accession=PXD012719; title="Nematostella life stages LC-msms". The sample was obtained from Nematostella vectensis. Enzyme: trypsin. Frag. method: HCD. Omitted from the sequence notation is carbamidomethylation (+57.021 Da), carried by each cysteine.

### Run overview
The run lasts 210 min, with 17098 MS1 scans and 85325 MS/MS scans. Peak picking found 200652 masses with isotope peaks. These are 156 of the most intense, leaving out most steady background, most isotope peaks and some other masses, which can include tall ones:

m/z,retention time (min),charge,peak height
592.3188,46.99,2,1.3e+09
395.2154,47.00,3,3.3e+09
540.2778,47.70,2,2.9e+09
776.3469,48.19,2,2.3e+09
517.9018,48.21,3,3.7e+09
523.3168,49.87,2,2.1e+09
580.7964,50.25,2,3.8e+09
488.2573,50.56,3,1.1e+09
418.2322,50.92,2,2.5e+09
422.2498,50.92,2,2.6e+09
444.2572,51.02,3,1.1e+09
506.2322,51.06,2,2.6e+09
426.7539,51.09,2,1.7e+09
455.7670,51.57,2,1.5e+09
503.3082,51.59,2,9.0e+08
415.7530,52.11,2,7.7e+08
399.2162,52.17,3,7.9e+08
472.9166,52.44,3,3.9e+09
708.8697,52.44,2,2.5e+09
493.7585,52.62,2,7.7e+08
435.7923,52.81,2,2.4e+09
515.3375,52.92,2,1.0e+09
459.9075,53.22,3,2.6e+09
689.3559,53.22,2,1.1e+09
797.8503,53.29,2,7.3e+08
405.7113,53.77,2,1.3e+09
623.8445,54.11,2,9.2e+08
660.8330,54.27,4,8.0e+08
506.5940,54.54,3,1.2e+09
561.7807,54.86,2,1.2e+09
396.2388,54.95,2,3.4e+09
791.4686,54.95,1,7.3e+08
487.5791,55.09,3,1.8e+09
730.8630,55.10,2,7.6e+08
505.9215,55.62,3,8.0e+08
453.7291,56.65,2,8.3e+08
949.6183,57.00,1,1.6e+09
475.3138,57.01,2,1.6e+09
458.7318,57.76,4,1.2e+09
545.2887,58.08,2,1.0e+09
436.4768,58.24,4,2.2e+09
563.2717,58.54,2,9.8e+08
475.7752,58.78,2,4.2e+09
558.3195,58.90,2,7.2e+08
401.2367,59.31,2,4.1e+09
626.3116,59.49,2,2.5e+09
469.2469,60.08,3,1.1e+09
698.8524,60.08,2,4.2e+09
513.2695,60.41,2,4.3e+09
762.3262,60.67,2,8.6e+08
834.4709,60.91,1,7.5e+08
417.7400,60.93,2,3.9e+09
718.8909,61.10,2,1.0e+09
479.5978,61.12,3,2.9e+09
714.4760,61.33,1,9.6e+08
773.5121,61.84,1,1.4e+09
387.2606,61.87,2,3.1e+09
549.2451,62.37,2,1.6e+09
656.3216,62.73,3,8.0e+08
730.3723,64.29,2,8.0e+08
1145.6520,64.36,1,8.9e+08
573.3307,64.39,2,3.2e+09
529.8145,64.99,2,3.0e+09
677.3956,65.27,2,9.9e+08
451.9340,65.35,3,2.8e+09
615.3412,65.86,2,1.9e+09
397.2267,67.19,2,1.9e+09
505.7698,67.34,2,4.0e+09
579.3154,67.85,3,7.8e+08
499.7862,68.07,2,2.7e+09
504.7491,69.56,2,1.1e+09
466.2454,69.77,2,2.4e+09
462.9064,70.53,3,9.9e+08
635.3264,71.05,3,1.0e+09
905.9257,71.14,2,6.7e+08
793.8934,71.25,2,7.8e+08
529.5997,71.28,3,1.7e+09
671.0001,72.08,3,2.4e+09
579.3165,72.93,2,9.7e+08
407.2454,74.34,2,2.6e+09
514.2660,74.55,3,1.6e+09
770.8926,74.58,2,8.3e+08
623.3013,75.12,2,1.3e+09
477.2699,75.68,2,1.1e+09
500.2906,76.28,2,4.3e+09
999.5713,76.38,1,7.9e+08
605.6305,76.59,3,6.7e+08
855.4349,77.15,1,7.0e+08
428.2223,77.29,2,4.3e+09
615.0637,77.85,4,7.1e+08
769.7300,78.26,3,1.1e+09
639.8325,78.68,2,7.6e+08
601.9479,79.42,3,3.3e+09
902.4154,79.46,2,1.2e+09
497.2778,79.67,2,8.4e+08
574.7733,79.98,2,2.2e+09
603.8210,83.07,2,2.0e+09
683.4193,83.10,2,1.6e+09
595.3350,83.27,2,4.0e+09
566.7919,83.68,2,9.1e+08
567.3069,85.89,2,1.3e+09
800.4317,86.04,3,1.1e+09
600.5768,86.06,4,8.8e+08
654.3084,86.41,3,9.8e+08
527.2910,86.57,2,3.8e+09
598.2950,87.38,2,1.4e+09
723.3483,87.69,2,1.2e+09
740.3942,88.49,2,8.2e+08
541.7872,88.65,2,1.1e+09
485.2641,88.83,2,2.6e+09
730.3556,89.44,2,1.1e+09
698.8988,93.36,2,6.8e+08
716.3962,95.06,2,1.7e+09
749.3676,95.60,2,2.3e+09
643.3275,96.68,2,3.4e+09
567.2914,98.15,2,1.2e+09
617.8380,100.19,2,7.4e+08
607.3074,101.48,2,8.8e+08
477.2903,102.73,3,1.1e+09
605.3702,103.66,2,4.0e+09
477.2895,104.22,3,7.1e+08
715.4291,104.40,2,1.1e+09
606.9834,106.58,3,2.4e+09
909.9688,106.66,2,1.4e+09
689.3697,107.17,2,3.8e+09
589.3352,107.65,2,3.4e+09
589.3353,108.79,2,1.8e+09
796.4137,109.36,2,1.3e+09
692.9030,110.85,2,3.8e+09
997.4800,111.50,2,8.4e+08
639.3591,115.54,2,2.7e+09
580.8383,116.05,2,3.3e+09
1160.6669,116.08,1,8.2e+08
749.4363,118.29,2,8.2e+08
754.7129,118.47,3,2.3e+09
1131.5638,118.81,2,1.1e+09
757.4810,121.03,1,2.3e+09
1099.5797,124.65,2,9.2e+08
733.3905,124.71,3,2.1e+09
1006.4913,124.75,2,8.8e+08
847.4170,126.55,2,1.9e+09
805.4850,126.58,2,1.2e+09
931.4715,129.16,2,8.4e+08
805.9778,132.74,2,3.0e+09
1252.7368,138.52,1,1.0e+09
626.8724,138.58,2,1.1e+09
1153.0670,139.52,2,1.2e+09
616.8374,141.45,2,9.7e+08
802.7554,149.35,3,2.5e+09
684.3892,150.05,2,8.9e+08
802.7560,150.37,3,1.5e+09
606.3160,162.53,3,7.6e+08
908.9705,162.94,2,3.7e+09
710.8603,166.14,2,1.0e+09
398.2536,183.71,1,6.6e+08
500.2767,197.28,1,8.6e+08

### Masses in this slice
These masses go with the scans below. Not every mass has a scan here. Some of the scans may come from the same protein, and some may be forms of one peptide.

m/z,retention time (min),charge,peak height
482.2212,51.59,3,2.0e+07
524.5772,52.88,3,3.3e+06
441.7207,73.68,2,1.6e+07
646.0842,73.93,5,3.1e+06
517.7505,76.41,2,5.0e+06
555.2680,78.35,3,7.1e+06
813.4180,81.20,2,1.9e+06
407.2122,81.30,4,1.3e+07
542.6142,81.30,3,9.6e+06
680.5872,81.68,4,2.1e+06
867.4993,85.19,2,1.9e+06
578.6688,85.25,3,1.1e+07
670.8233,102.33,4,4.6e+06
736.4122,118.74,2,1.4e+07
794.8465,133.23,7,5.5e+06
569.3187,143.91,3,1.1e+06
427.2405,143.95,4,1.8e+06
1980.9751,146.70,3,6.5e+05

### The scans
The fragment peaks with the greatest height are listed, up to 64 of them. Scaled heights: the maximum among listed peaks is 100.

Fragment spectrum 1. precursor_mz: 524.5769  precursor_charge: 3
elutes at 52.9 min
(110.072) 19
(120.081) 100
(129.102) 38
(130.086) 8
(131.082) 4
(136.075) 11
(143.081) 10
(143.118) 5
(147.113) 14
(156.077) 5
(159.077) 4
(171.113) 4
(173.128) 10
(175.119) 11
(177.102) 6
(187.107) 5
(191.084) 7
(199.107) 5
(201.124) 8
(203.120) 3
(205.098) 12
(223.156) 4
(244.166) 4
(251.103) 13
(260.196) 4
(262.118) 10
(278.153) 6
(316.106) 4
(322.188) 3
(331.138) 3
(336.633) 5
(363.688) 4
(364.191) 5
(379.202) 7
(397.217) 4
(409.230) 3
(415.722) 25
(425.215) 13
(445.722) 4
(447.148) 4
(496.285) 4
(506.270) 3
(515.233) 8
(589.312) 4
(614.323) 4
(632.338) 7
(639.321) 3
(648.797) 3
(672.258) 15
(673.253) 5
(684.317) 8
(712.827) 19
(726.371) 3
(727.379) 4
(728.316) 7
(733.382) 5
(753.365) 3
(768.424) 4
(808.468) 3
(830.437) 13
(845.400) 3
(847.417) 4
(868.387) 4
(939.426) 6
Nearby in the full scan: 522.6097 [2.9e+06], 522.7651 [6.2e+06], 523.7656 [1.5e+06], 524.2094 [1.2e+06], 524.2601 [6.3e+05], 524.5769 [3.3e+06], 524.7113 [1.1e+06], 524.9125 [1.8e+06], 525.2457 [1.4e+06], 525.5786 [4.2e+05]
Peptide: FGANDKADCTITMK [0.99]
Matched peaks: immonium F at 120.081; y1-H2O at 129.102; y13++ at 712.827; y1 at 147.113; b2 at 205.098; y1-NH3 at 130.086; y12++ at 684.317; y3 at 379.202; y2 at 278.153; y8 at 939.426; a2 at 177.102; y7 at 868.387; y11++ at 648.797; y6 at 753.365

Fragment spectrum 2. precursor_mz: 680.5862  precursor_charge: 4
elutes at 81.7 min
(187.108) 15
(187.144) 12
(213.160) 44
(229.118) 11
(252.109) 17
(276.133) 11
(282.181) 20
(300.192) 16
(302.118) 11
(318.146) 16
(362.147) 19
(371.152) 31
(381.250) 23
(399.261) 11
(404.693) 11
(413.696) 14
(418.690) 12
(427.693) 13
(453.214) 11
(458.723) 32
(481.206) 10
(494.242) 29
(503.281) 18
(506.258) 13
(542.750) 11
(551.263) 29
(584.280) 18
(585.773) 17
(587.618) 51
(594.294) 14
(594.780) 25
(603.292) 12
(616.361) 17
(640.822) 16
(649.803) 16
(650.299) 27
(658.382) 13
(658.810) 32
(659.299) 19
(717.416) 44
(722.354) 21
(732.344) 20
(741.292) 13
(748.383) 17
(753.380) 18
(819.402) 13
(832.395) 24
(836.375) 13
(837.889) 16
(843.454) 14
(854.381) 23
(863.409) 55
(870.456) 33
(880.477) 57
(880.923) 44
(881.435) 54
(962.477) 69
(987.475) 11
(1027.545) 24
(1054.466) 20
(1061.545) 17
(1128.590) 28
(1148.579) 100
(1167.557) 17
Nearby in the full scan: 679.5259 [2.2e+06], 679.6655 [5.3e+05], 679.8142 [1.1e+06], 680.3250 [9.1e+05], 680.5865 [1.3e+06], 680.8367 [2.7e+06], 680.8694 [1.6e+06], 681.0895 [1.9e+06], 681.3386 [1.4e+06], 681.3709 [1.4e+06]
Peptide: NHLHSVNNANSQFQTFYTLDQIK [0.99]
Matched peaks: y7 at 880.477; y6 at 717.416; b12++ at 658.810; b8++ at 458.723; b9++ at 494.242; b10++ at 551.263; y9 at 1128.590; b12-NH3++ at 650.299; b11++ at 594.780; y8 at 1027.545; b13++ at 732.344; y4 at 503.281; b2 at 252.109; b11-H2O++ at 585.773; y5 at 616.361; b12-H2O++ at 649.803; b15-H2O++ at 837.889; b9 at 987.475; b10-NH3++ at 542.750

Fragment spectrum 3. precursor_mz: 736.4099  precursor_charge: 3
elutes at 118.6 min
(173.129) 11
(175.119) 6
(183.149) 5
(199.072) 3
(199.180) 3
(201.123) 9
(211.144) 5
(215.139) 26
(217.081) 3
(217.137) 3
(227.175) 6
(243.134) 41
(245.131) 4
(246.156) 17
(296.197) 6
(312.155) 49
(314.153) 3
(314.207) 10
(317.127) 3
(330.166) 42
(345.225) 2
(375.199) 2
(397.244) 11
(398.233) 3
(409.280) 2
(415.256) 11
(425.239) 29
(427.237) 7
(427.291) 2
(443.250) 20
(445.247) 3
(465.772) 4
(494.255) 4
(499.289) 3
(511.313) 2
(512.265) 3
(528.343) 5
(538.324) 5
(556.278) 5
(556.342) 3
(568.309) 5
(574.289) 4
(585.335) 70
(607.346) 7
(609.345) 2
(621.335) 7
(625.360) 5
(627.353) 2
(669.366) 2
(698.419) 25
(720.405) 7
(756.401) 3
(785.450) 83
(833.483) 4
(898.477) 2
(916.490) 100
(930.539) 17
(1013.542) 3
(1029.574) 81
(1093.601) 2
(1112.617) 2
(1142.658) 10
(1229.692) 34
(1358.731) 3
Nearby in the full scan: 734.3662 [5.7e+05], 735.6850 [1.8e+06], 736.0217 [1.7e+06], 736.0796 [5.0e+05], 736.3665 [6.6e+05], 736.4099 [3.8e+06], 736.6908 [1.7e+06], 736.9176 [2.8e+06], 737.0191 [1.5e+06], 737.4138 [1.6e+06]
Peptide: none found
A peptide near this m/z would explain some peaks: IESILMSLPLEAR, charge 2, m/z 736.42; its peaks: y1 at 175.119; b2 at 243.134; y2 at 246.156; b3 at 330.166; y3 at 375.199; b4 at 443.250; y5 at 585.335; y6 at 698.419; y7 at 785.450; y8 at 916.490; y9 at 1029.574; y10 at 1142.658; y11 at 1229.692; y12 at 1358.731

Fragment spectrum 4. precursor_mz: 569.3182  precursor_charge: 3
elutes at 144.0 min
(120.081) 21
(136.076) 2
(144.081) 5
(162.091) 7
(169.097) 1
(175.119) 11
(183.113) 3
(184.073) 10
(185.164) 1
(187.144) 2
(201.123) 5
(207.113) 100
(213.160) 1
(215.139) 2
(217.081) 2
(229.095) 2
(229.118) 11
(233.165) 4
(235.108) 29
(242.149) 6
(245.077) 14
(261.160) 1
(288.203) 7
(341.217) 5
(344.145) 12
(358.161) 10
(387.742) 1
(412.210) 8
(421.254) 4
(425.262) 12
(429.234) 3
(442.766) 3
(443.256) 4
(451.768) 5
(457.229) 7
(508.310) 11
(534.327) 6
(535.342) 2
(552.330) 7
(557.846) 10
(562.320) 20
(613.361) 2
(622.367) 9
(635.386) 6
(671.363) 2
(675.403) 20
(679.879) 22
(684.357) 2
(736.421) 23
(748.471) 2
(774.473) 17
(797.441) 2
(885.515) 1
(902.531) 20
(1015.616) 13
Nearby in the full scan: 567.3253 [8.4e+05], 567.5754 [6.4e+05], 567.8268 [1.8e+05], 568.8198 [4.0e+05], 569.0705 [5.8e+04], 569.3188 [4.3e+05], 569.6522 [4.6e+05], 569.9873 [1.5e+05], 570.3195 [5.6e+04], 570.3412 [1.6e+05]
Peptide: SFLDEVLQVIHHLR [0.99]
Matched peaks: a2 at 207.113; b2 at 235.108; y12++ at 736.421; y11++ at 679.879; immonium F at 120.081; y4 at 562.320; y5 at 675.403; y7 at 902.531; y6 at 774.473; int DE at 245.077; y8 at 1015.616; y3 at 425.262; int DEV at 344.145; y1 at 175.119; y8++ at 508.310; int LD at 229.118; int LDE at 358.161; y9++ at 557.846; y10++ at 622.367; int LDEV at 457.229; y2 at 288.203; int LQ at 242.149; y7++ at 451.768; int LD-CO at 201.123; int VLQ at 341.217; y7-NH3++ at 443.256; int FL-CO at 233.165; int DE-CO at 217.081; y11-NH3++ at 671.363; y10-H2O++ at 613.361; int FL at 261.160; int VL-CO at 185.164; int VL at 213.160; y6++ at 387.742

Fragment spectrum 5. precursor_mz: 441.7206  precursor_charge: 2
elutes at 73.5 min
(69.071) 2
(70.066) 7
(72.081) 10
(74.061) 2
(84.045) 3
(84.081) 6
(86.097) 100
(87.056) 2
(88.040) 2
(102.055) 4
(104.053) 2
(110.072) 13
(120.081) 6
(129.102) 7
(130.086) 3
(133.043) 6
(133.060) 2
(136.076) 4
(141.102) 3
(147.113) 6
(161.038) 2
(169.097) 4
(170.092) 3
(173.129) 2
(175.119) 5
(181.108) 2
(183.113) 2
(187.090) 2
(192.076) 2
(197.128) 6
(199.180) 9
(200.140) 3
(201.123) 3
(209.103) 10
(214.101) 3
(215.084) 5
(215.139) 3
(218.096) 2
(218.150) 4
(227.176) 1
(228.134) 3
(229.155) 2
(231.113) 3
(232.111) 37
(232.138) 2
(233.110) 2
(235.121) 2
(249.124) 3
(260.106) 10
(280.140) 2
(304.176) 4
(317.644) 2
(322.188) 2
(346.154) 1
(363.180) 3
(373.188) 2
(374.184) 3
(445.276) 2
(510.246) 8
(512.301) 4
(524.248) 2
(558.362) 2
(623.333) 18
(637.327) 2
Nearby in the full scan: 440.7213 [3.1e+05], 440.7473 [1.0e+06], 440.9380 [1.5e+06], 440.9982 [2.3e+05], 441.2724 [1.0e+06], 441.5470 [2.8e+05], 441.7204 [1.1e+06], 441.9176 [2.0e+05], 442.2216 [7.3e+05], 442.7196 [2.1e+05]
Peptide: CVLFMGR [0.99]
Matched peaks: immonium L/I at 86.097; a2 at 232.111; y5 at 623.333; b2 at 260.106; immonium V at 72.081; y4 at 510.246; a1 at 133.043; immonium F at 120.081; y1 at 175.119; y3 at 363.180; immonium M at 104.053; y2 at 232.138; b3 at 373.188; y3-NH3 at 346.154

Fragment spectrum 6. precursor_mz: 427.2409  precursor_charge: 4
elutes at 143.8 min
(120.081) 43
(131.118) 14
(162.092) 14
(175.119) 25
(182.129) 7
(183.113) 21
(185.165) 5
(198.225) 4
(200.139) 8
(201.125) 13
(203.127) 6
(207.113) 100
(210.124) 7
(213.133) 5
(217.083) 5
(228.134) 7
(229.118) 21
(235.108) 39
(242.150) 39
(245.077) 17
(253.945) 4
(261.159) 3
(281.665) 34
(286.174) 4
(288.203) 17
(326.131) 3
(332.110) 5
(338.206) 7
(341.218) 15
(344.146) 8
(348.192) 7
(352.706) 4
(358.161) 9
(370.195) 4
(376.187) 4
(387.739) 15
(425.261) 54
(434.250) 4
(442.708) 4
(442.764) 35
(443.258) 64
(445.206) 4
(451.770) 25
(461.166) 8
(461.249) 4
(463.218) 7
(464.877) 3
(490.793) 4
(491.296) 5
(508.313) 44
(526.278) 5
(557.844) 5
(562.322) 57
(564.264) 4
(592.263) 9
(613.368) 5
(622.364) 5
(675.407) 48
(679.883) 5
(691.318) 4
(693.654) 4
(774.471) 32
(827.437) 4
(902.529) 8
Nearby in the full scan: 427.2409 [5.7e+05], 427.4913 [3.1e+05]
Same neutral mass as scan 4, in a different charge state and at about the same time. The peaks in common include that scan's y6, y6++, y7, y7++, y8++, y9++, y10++ and y11++.
Peptide: SFLDEVLQVIHHLR [0.99]
Matched peaks: a2 at 207.113; y7-NH3++ at 443.258; y4 at 562.322; y3 at 425.261; y5 at 675.407; y8++ at 508.313; immonium F at 120.081; b2 at 235.108; int LQ at 242.150; y4++ at 281.665; y6 at 774.471; y1 at 175.119; y7++ at 451.770; int LD at 229.118; y2 at 288.203; int DE at 245.077; y6++ at 387.739; int VLQ at 341.218; int LD-CO at 201.125; b5 at 592.263; int LDE at 358.161; y7 at 902.529; int QV-CO at 200.139; int DEV at 344.146; b3 at 348.192; y5++ at 338.206; int QV at 228.134; b4 at 463.218; y10++ at 622.364; int DE-CO at 217.083; y3++ at 213.133; y10-H2O++ at 613.368; y9++ at 557.844; y11++ at 679.883; a5 at 564.264; int FLD at 376.187; b4-H2O at 445.206; int FL at 261.159

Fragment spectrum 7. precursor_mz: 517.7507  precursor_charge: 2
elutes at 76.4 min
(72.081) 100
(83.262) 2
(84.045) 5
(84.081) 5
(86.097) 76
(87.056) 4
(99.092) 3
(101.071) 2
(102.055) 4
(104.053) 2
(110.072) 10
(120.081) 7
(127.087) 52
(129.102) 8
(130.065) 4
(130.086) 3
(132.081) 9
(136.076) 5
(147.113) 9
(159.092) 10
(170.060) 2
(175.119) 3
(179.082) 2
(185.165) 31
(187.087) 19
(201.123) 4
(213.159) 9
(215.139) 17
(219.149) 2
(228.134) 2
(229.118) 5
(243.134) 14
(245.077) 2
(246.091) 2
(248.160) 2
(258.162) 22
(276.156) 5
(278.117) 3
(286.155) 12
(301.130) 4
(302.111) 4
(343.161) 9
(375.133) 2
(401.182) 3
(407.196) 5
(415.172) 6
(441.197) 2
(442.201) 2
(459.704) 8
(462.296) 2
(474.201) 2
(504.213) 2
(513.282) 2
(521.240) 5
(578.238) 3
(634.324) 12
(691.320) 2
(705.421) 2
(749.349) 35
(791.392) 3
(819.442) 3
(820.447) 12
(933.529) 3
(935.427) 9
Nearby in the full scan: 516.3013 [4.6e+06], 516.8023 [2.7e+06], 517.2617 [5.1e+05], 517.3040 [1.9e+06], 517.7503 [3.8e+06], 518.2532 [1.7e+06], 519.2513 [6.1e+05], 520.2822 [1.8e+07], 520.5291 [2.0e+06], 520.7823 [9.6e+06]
Peptide: VWDLNMEK [0.99]
Matched peaks: immonium V at 72.081; immonium L/I at 86.097; y6 at 749.349; a2 at 258.162; b2 at 286.155; y5 at 634.324; immonium W at 159.092; int DLN at 343.161; y7 at 935.427; y1 at 147.113; y1-H2O at 129.102; y7-NH3++ at 459.704; y4 at 521.240; y3 at 407.196; y2 at 276.156; immonium K-NH3 at 84.081; immonium E-H2O at 84.045; int DL at 229.118; int DL-CO at 201.123; immonium E at 102.055; int WD at 302.111; immonium N at 87.056; y1-NH3 at 130.086; b3 at 401.182; int NME at 375.133; int NM at 246.091; int DLNM at 474.201; int LN at 228.134; immonium M at 104.053; y4-NH3 at 504.213

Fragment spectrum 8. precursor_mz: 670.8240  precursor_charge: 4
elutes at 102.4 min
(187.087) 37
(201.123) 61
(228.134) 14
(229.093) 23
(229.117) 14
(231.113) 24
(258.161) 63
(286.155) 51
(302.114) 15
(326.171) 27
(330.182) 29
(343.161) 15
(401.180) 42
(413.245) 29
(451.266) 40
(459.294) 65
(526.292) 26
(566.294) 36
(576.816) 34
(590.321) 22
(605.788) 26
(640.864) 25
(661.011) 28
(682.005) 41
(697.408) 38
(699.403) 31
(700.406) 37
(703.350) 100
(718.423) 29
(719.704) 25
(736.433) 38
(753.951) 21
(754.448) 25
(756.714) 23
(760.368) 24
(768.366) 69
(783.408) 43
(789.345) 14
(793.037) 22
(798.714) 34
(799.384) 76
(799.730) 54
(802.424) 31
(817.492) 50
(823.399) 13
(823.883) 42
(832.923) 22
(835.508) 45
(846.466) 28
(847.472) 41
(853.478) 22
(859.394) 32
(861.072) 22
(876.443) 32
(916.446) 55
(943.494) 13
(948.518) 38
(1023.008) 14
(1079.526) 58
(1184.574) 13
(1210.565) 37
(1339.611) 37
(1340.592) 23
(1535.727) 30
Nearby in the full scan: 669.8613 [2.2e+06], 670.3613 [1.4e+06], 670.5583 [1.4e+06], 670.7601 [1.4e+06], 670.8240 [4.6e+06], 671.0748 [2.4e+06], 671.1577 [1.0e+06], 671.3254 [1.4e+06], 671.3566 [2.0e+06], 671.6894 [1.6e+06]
Peptide: VWDLNMEKQPVEMYNVHDYLR selected as M+1 [0.98]
Matched peaks: y5 at 703.350; y12++ at 768.366; a2 at 258.161; y8 at 1079.526; b2 at 286.155; y13-NH3++ at 823.883; b3 at 401.180; y3 at 451.266; y9 at 1210.565; y10 at 1339.611; y4 at 566.294; y19+++ at 798.714; y6 at 802.424; y12 at 1535.727; int PVE at 326.171; y9++ at 605.788; y18+++ at 760.368; int DLN at 343.161; y13-H2O++ at 823.399

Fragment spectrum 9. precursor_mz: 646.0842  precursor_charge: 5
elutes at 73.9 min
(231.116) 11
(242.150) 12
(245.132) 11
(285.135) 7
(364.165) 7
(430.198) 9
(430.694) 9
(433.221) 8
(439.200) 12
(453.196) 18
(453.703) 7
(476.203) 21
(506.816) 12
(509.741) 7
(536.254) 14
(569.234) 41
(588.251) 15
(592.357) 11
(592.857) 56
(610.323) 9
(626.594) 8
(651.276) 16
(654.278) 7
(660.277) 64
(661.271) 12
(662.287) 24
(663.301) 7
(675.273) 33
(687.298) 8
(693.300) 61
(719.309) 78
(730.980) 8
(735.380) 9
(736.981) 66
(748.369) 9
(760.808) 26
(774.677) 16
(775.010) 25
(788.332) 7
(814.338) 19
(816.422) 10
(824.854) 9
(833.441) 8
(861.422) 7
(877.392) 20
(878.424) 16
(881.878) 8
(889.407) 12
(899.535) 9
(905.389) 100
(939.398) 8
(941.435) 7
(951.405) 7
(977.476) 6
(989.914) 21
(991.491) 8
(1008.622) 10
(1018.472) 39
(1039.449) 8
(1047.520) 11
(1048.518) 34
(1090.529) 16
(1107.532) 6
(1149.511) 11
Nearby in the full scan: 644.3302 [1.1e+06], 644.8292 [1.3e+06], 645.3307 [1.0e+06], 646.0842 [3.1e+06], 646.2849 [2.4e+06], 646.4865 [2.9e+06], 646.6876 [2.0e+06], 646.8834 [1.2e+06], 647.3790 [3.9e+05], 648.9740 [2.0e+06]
Peptide: RFENDGWLMVTDNKGNPDGEHYDATCGK [0.75] / anything else [0.25]
Matched peaks: b7 at 905.389; b6 at 719.309; y20+++ at 736.981; y18+++ at 660.277; y19+++ at 693.300; y10++ at 569.234; b8 at 1018.472; y12++ at 675.273; y14++ at 760.808; y21+++ 13C at 775.010; b5 at 662.287; y18++ at 989.914; y8++ at 476.203; a7 at 877.392; y7 at 814.338; b7++ at 453.196; y6 at 651.276; y21+++ at 774.677; y16+++ at 588.251; y5 at 536.254; b9 at 1149.511; int LM at 245.132; int MV at 231.116; y15++ at 824.854; y17+++ at 626.594; b3 at 433.221; y19++ at 1039.449; y16++ at 881.878; y17++ at 939.398; b8++ at 509.741; y3 at 364.165; y8 at 951.405

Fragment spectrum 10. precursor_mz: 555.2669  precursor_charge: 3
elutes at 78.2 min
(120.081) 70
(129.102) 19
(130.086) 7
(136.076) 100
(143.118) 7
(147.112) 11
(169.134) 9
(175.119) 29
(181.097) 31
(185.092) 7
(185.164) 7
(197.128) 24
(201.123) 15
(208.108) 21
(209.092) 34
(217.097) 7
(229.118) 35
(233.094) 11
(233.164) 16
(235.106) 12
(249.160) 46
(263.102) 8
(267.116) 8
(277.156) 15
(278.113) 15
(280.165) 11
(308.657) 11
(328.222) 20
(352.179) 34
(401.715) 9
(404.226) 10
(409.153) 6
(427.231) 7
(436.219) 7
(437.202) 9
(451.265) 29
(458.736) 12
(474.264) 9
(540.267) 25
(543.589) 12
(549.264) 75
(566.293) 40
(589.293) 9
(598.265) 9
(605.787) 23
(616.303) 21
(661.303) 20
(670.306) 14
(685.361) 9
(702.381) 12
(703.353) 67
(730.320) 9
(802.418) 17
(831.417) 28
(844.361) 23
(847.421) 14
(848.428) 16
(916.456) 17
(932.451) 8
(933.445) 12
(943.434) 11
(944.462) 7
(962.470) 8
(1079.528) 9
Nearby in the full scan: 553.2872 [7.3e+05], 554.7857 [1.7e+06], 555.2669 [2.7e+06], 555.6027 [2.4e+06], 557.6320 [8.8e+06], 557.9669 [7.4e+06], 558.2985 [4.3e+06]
Peptide: QPVEMYNVHDYLR [0.99]
Matched peaks: immonium Y at 136.076; prec-H2O+++ at 549.264; y5 at 703.353; y4 at 566.293; int VE at 229.118; b2-NH3 at 209.092; y5++ at 352.179; y1 at 175.119; y3 at 451.265; y8++ at 540.267; int PV at 197.128; y9++ at 605.787; b7-H2O at 844.361; b2-H2O at 208.108; y10-H2O++ at 661.303; y6 at 802.418; y7 at 916.456; int VE-CO at 201.123; int YN at 278.113; y10++ at 670.306; y7++ at 458.736; b8-H2O at 943.434; y6++ at 401.715; int PV-CO at 169.134; b6-H2O at 730.320; b10-H2O++ at 598.265; y8 at 1079.528; b4-NH3 at 437.202; b4-H2O at 436.219; int MYN at 409.153
Probable second peptide in the scan: YLELDEVAR, charge 2, m/z 554.29; its peaks: b2 at 277.156; y4 at 474.264; y5 at 589.293; y6 at 702.381; y7 at 831.417

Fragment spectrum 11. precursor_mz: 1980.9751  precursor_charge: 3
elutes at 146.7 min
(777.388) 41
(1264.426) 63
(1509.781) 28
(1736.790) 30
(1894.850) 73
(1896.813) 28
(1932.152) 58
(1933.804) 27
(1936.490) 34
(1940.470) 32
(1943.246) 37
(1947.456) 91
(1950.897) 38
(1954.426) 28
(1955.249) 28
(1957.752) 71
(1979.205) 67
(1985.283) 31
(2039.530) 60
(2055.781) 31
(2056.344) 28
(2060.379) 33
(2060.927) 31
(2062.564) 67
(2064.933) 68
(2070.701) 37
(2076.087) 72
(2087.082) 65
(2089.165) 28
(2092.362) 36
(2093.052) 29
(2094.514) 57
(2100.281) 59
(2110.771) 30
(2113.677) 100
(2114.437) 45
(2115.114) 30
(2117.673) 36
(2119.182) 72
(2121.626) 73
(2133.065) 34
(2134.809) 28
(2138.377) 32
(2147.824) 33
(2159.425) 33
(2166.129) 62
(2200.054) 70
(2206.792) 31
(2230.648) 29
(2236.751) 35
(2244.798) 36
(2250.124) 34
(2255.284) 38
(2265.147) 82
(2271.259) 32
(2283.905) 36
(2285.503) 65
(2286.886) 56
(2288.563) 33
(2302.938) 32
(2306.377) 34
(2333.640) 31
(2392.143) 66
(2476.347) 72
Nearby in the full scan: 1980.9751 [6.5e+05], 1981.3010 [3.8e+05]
Peptide: unidentified

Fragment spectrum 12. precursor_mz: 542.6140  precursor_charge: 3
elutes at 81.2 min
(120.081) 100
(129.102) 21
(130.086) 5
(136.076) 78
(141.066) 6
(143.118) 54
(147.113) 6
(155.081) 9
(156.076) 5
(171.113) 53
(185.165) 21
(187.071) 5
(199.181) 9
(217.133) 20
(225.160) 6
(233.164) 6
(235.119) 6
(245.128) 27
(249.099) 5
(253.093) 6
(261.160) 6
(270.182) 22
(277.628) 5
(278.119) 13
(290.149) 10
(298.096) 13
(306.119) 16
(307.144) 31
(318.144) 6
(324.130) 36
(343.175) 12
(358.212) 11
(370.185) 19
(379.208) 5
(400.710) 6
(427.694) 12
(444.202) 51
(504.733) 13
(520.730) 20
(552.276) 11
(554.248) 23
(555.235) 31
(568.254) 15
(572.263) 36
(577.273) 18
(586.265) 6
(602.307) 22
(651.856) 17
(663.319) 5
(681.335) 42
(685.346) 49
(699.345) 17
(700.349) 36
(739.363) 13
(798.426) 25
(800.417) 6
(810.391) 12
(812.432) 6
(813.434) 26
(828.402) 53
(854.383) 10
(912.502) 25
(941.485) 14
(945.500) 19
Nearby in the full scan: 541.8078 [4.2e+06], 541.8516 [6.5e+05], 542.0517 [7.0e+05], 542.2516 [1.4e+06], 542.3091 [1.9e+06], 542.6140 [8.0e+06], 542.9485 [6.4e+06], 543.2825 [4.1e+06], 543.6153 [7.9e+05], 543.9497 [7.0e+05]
Peptide: ADHPFLFLIQHCK [0.99]
Matched peaks: immonium F at 120.081; b7 at 828.402; y3 at 444.202; y5 at 685.346; b6 at 681.335; y4 at 572.263; b3 at 324.130; y2 at 307.144; y4-NH3 at 555.235; int PF at 245.128; y6 at 798.426; y4-H2O at 554.248; y1-H2O at 129.102; int PF-CO at 217.133; y7 at 945.500; y10++ at 651.856; b3-H2O at 306.119; b5 at 568.254; b8 at 941.485; y4-NH3++ at 278.119; int HC at 298.096; y5++ at 343.175; b7-H2O at 810.391; int PFL at 358.212; y1 at 147.113; int FL at 261.160; int FL-CO at 233.164; int DH at 253.093; int HP at 235.119; b2 at 187.071; int IQH at 379.208; b6-H2O at 663.319; y1-NH3 at 130.086

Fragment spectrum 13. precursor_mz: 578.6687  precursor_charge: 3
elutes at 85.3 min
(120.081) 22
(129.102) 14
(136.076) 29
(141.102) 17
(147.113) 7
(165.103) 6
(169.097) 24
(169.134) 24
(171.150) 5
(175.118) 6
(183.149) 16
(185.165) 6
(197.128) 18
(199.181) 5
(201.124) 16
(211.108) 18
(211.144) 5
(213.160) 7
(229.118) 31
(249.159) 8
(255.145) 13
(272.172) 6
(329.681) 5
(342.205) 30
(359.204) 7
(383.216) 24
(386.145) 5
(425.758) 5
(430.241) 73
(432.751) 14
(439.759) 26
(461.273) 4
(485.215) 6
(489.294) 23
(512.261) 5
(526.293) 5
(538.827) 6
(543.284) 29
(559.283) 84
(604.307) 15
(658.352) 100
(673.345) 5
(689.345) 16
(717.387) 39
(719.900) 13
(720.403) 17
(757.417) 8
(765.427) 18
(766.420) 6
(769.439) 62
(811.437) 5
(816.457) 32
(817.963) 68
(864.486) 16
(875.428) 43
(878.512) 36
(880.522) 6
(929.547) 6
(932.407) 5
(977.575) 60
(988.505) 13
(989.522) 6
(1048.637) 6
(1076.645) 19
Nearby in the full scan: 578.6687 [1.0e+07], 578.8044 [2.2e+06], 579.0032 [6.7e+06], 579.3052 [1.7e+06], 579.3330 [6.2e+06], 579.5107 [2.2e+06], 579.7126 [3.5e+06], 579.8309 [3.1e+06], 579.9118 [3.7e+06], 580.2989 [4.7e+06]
Peptide: VPVLRPSDLVVEASPR [0.99]
Matched peaks: y6 at 658.352; y5 at 559.283; y4 at 430.241; y15++ at 817.963; y14++ at 769.439; b9 at 977.575; int DL at 229.118; a2 at 169.134; b9++ at 489.294; b10 at 1076.645; b2 at 197.128; y13++ 13C at 720.403; int DL-CO at 201.124; b8 at 864.486; b8++ at 432.751; y2-NH3 at 255.145; y13++ at 719.900; y7 at 757.417; int VL at 213.160; y3 at 359.204; int VL-CO at 185.165; y2 at 272.172; b10++ at 538.827; y1 at 175.118; y6++ at 329.681

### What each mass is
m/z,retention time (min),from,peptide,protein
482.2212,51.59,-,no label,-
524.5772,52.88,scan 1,FGANDKADCTITMK,Sterol carrier protein 2 (A7S6P2)
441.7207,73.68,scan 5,CVLFMGR,Serpin domain-containing protein (A7SKW7)
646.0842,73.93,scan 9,RFENDGWLMVTDNKGNPDGEHYDATCGK (uncertain),-
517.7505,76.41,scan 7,VWDLNMEK,Serine/threonine-protein phosphatase 2A 55 kDa regulatory subunit B (A7SQ97)
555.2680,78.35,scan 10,QPVEMYNVHDYLR,Serine/threonine-protein phosphatase 2A 55 kDa regulatory subunit B (A7SQ97)
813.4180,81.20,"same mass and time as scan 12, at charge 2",ADHPFLFLIQHCK,Serpin domain-containing protein (A7SKW7)
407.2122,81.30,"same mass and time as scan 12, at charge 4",ADHPFLFLIQHCK,Serpin domain-containing protein (A7SKW7)
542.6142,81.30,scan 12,ADHPFLFLIQHCK,Serpin domain-containing protein (A7SKW7)
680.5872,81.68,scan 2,NHLHSVNNANSQFQTFYTLDQIK,Sterol carrier protein 2 (A7S6P2)
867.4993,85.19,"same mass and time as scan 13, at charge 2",VPVLRPSDLVVEASPR,Serine/threonine-protein phosphatase 2A 55 kDa regulatory subunit B (A7SQ97)
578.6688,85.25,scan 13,VPVLRPSDLVVEASPR,Serine/threonine-protein phosphatase 2A 55 kDa regulatory subunit B (A7SQ97)
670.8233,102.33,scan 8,VWDLNMEKQPVEMYNVHDYLR selected as M+1,Serine/threonine-protein phosphatase 2A 55 kDa regulatory subunit B (A7SQ97)
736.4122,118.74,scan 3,no label,-
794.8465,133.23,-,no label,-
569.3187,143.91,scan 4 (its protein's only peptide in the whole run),SFLDEVLQVIHHLR,Pyridoxal kinase (A7S2M3) (rests on one peptide)
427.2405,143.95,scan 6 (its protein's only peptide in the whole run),SFLDEVLQVIHHLR,Pyridoxal kinase (A7S2M3) (rests on one peptide)
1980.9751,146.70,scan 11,no label,-

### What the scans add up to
- Scans 1 and 2: 2 peptides of Sterol carrier protein 2 (NEMVEDRAFT_v1g207642, A7S6P2). These scans cover residues 180-202 and 477-490 of its 537 residues.
- Scans 5 and 12: 2 peptides of Serpin domain-containing protein (NEMVEDRAFT_v1g122048, A7SKW7). These scans cover residues 347-359 and 362-368 of its 374 residues.
- Scans 7, 8, 10 and 13: 4 peptides of Serine/threonine-protein phosphatase 2A 55 kDa regulatory subunit B (NEMVEDRAFT_v1g192352, A7SQ97). These scans cover residues 152-167 and 308-328 of its 446 residues.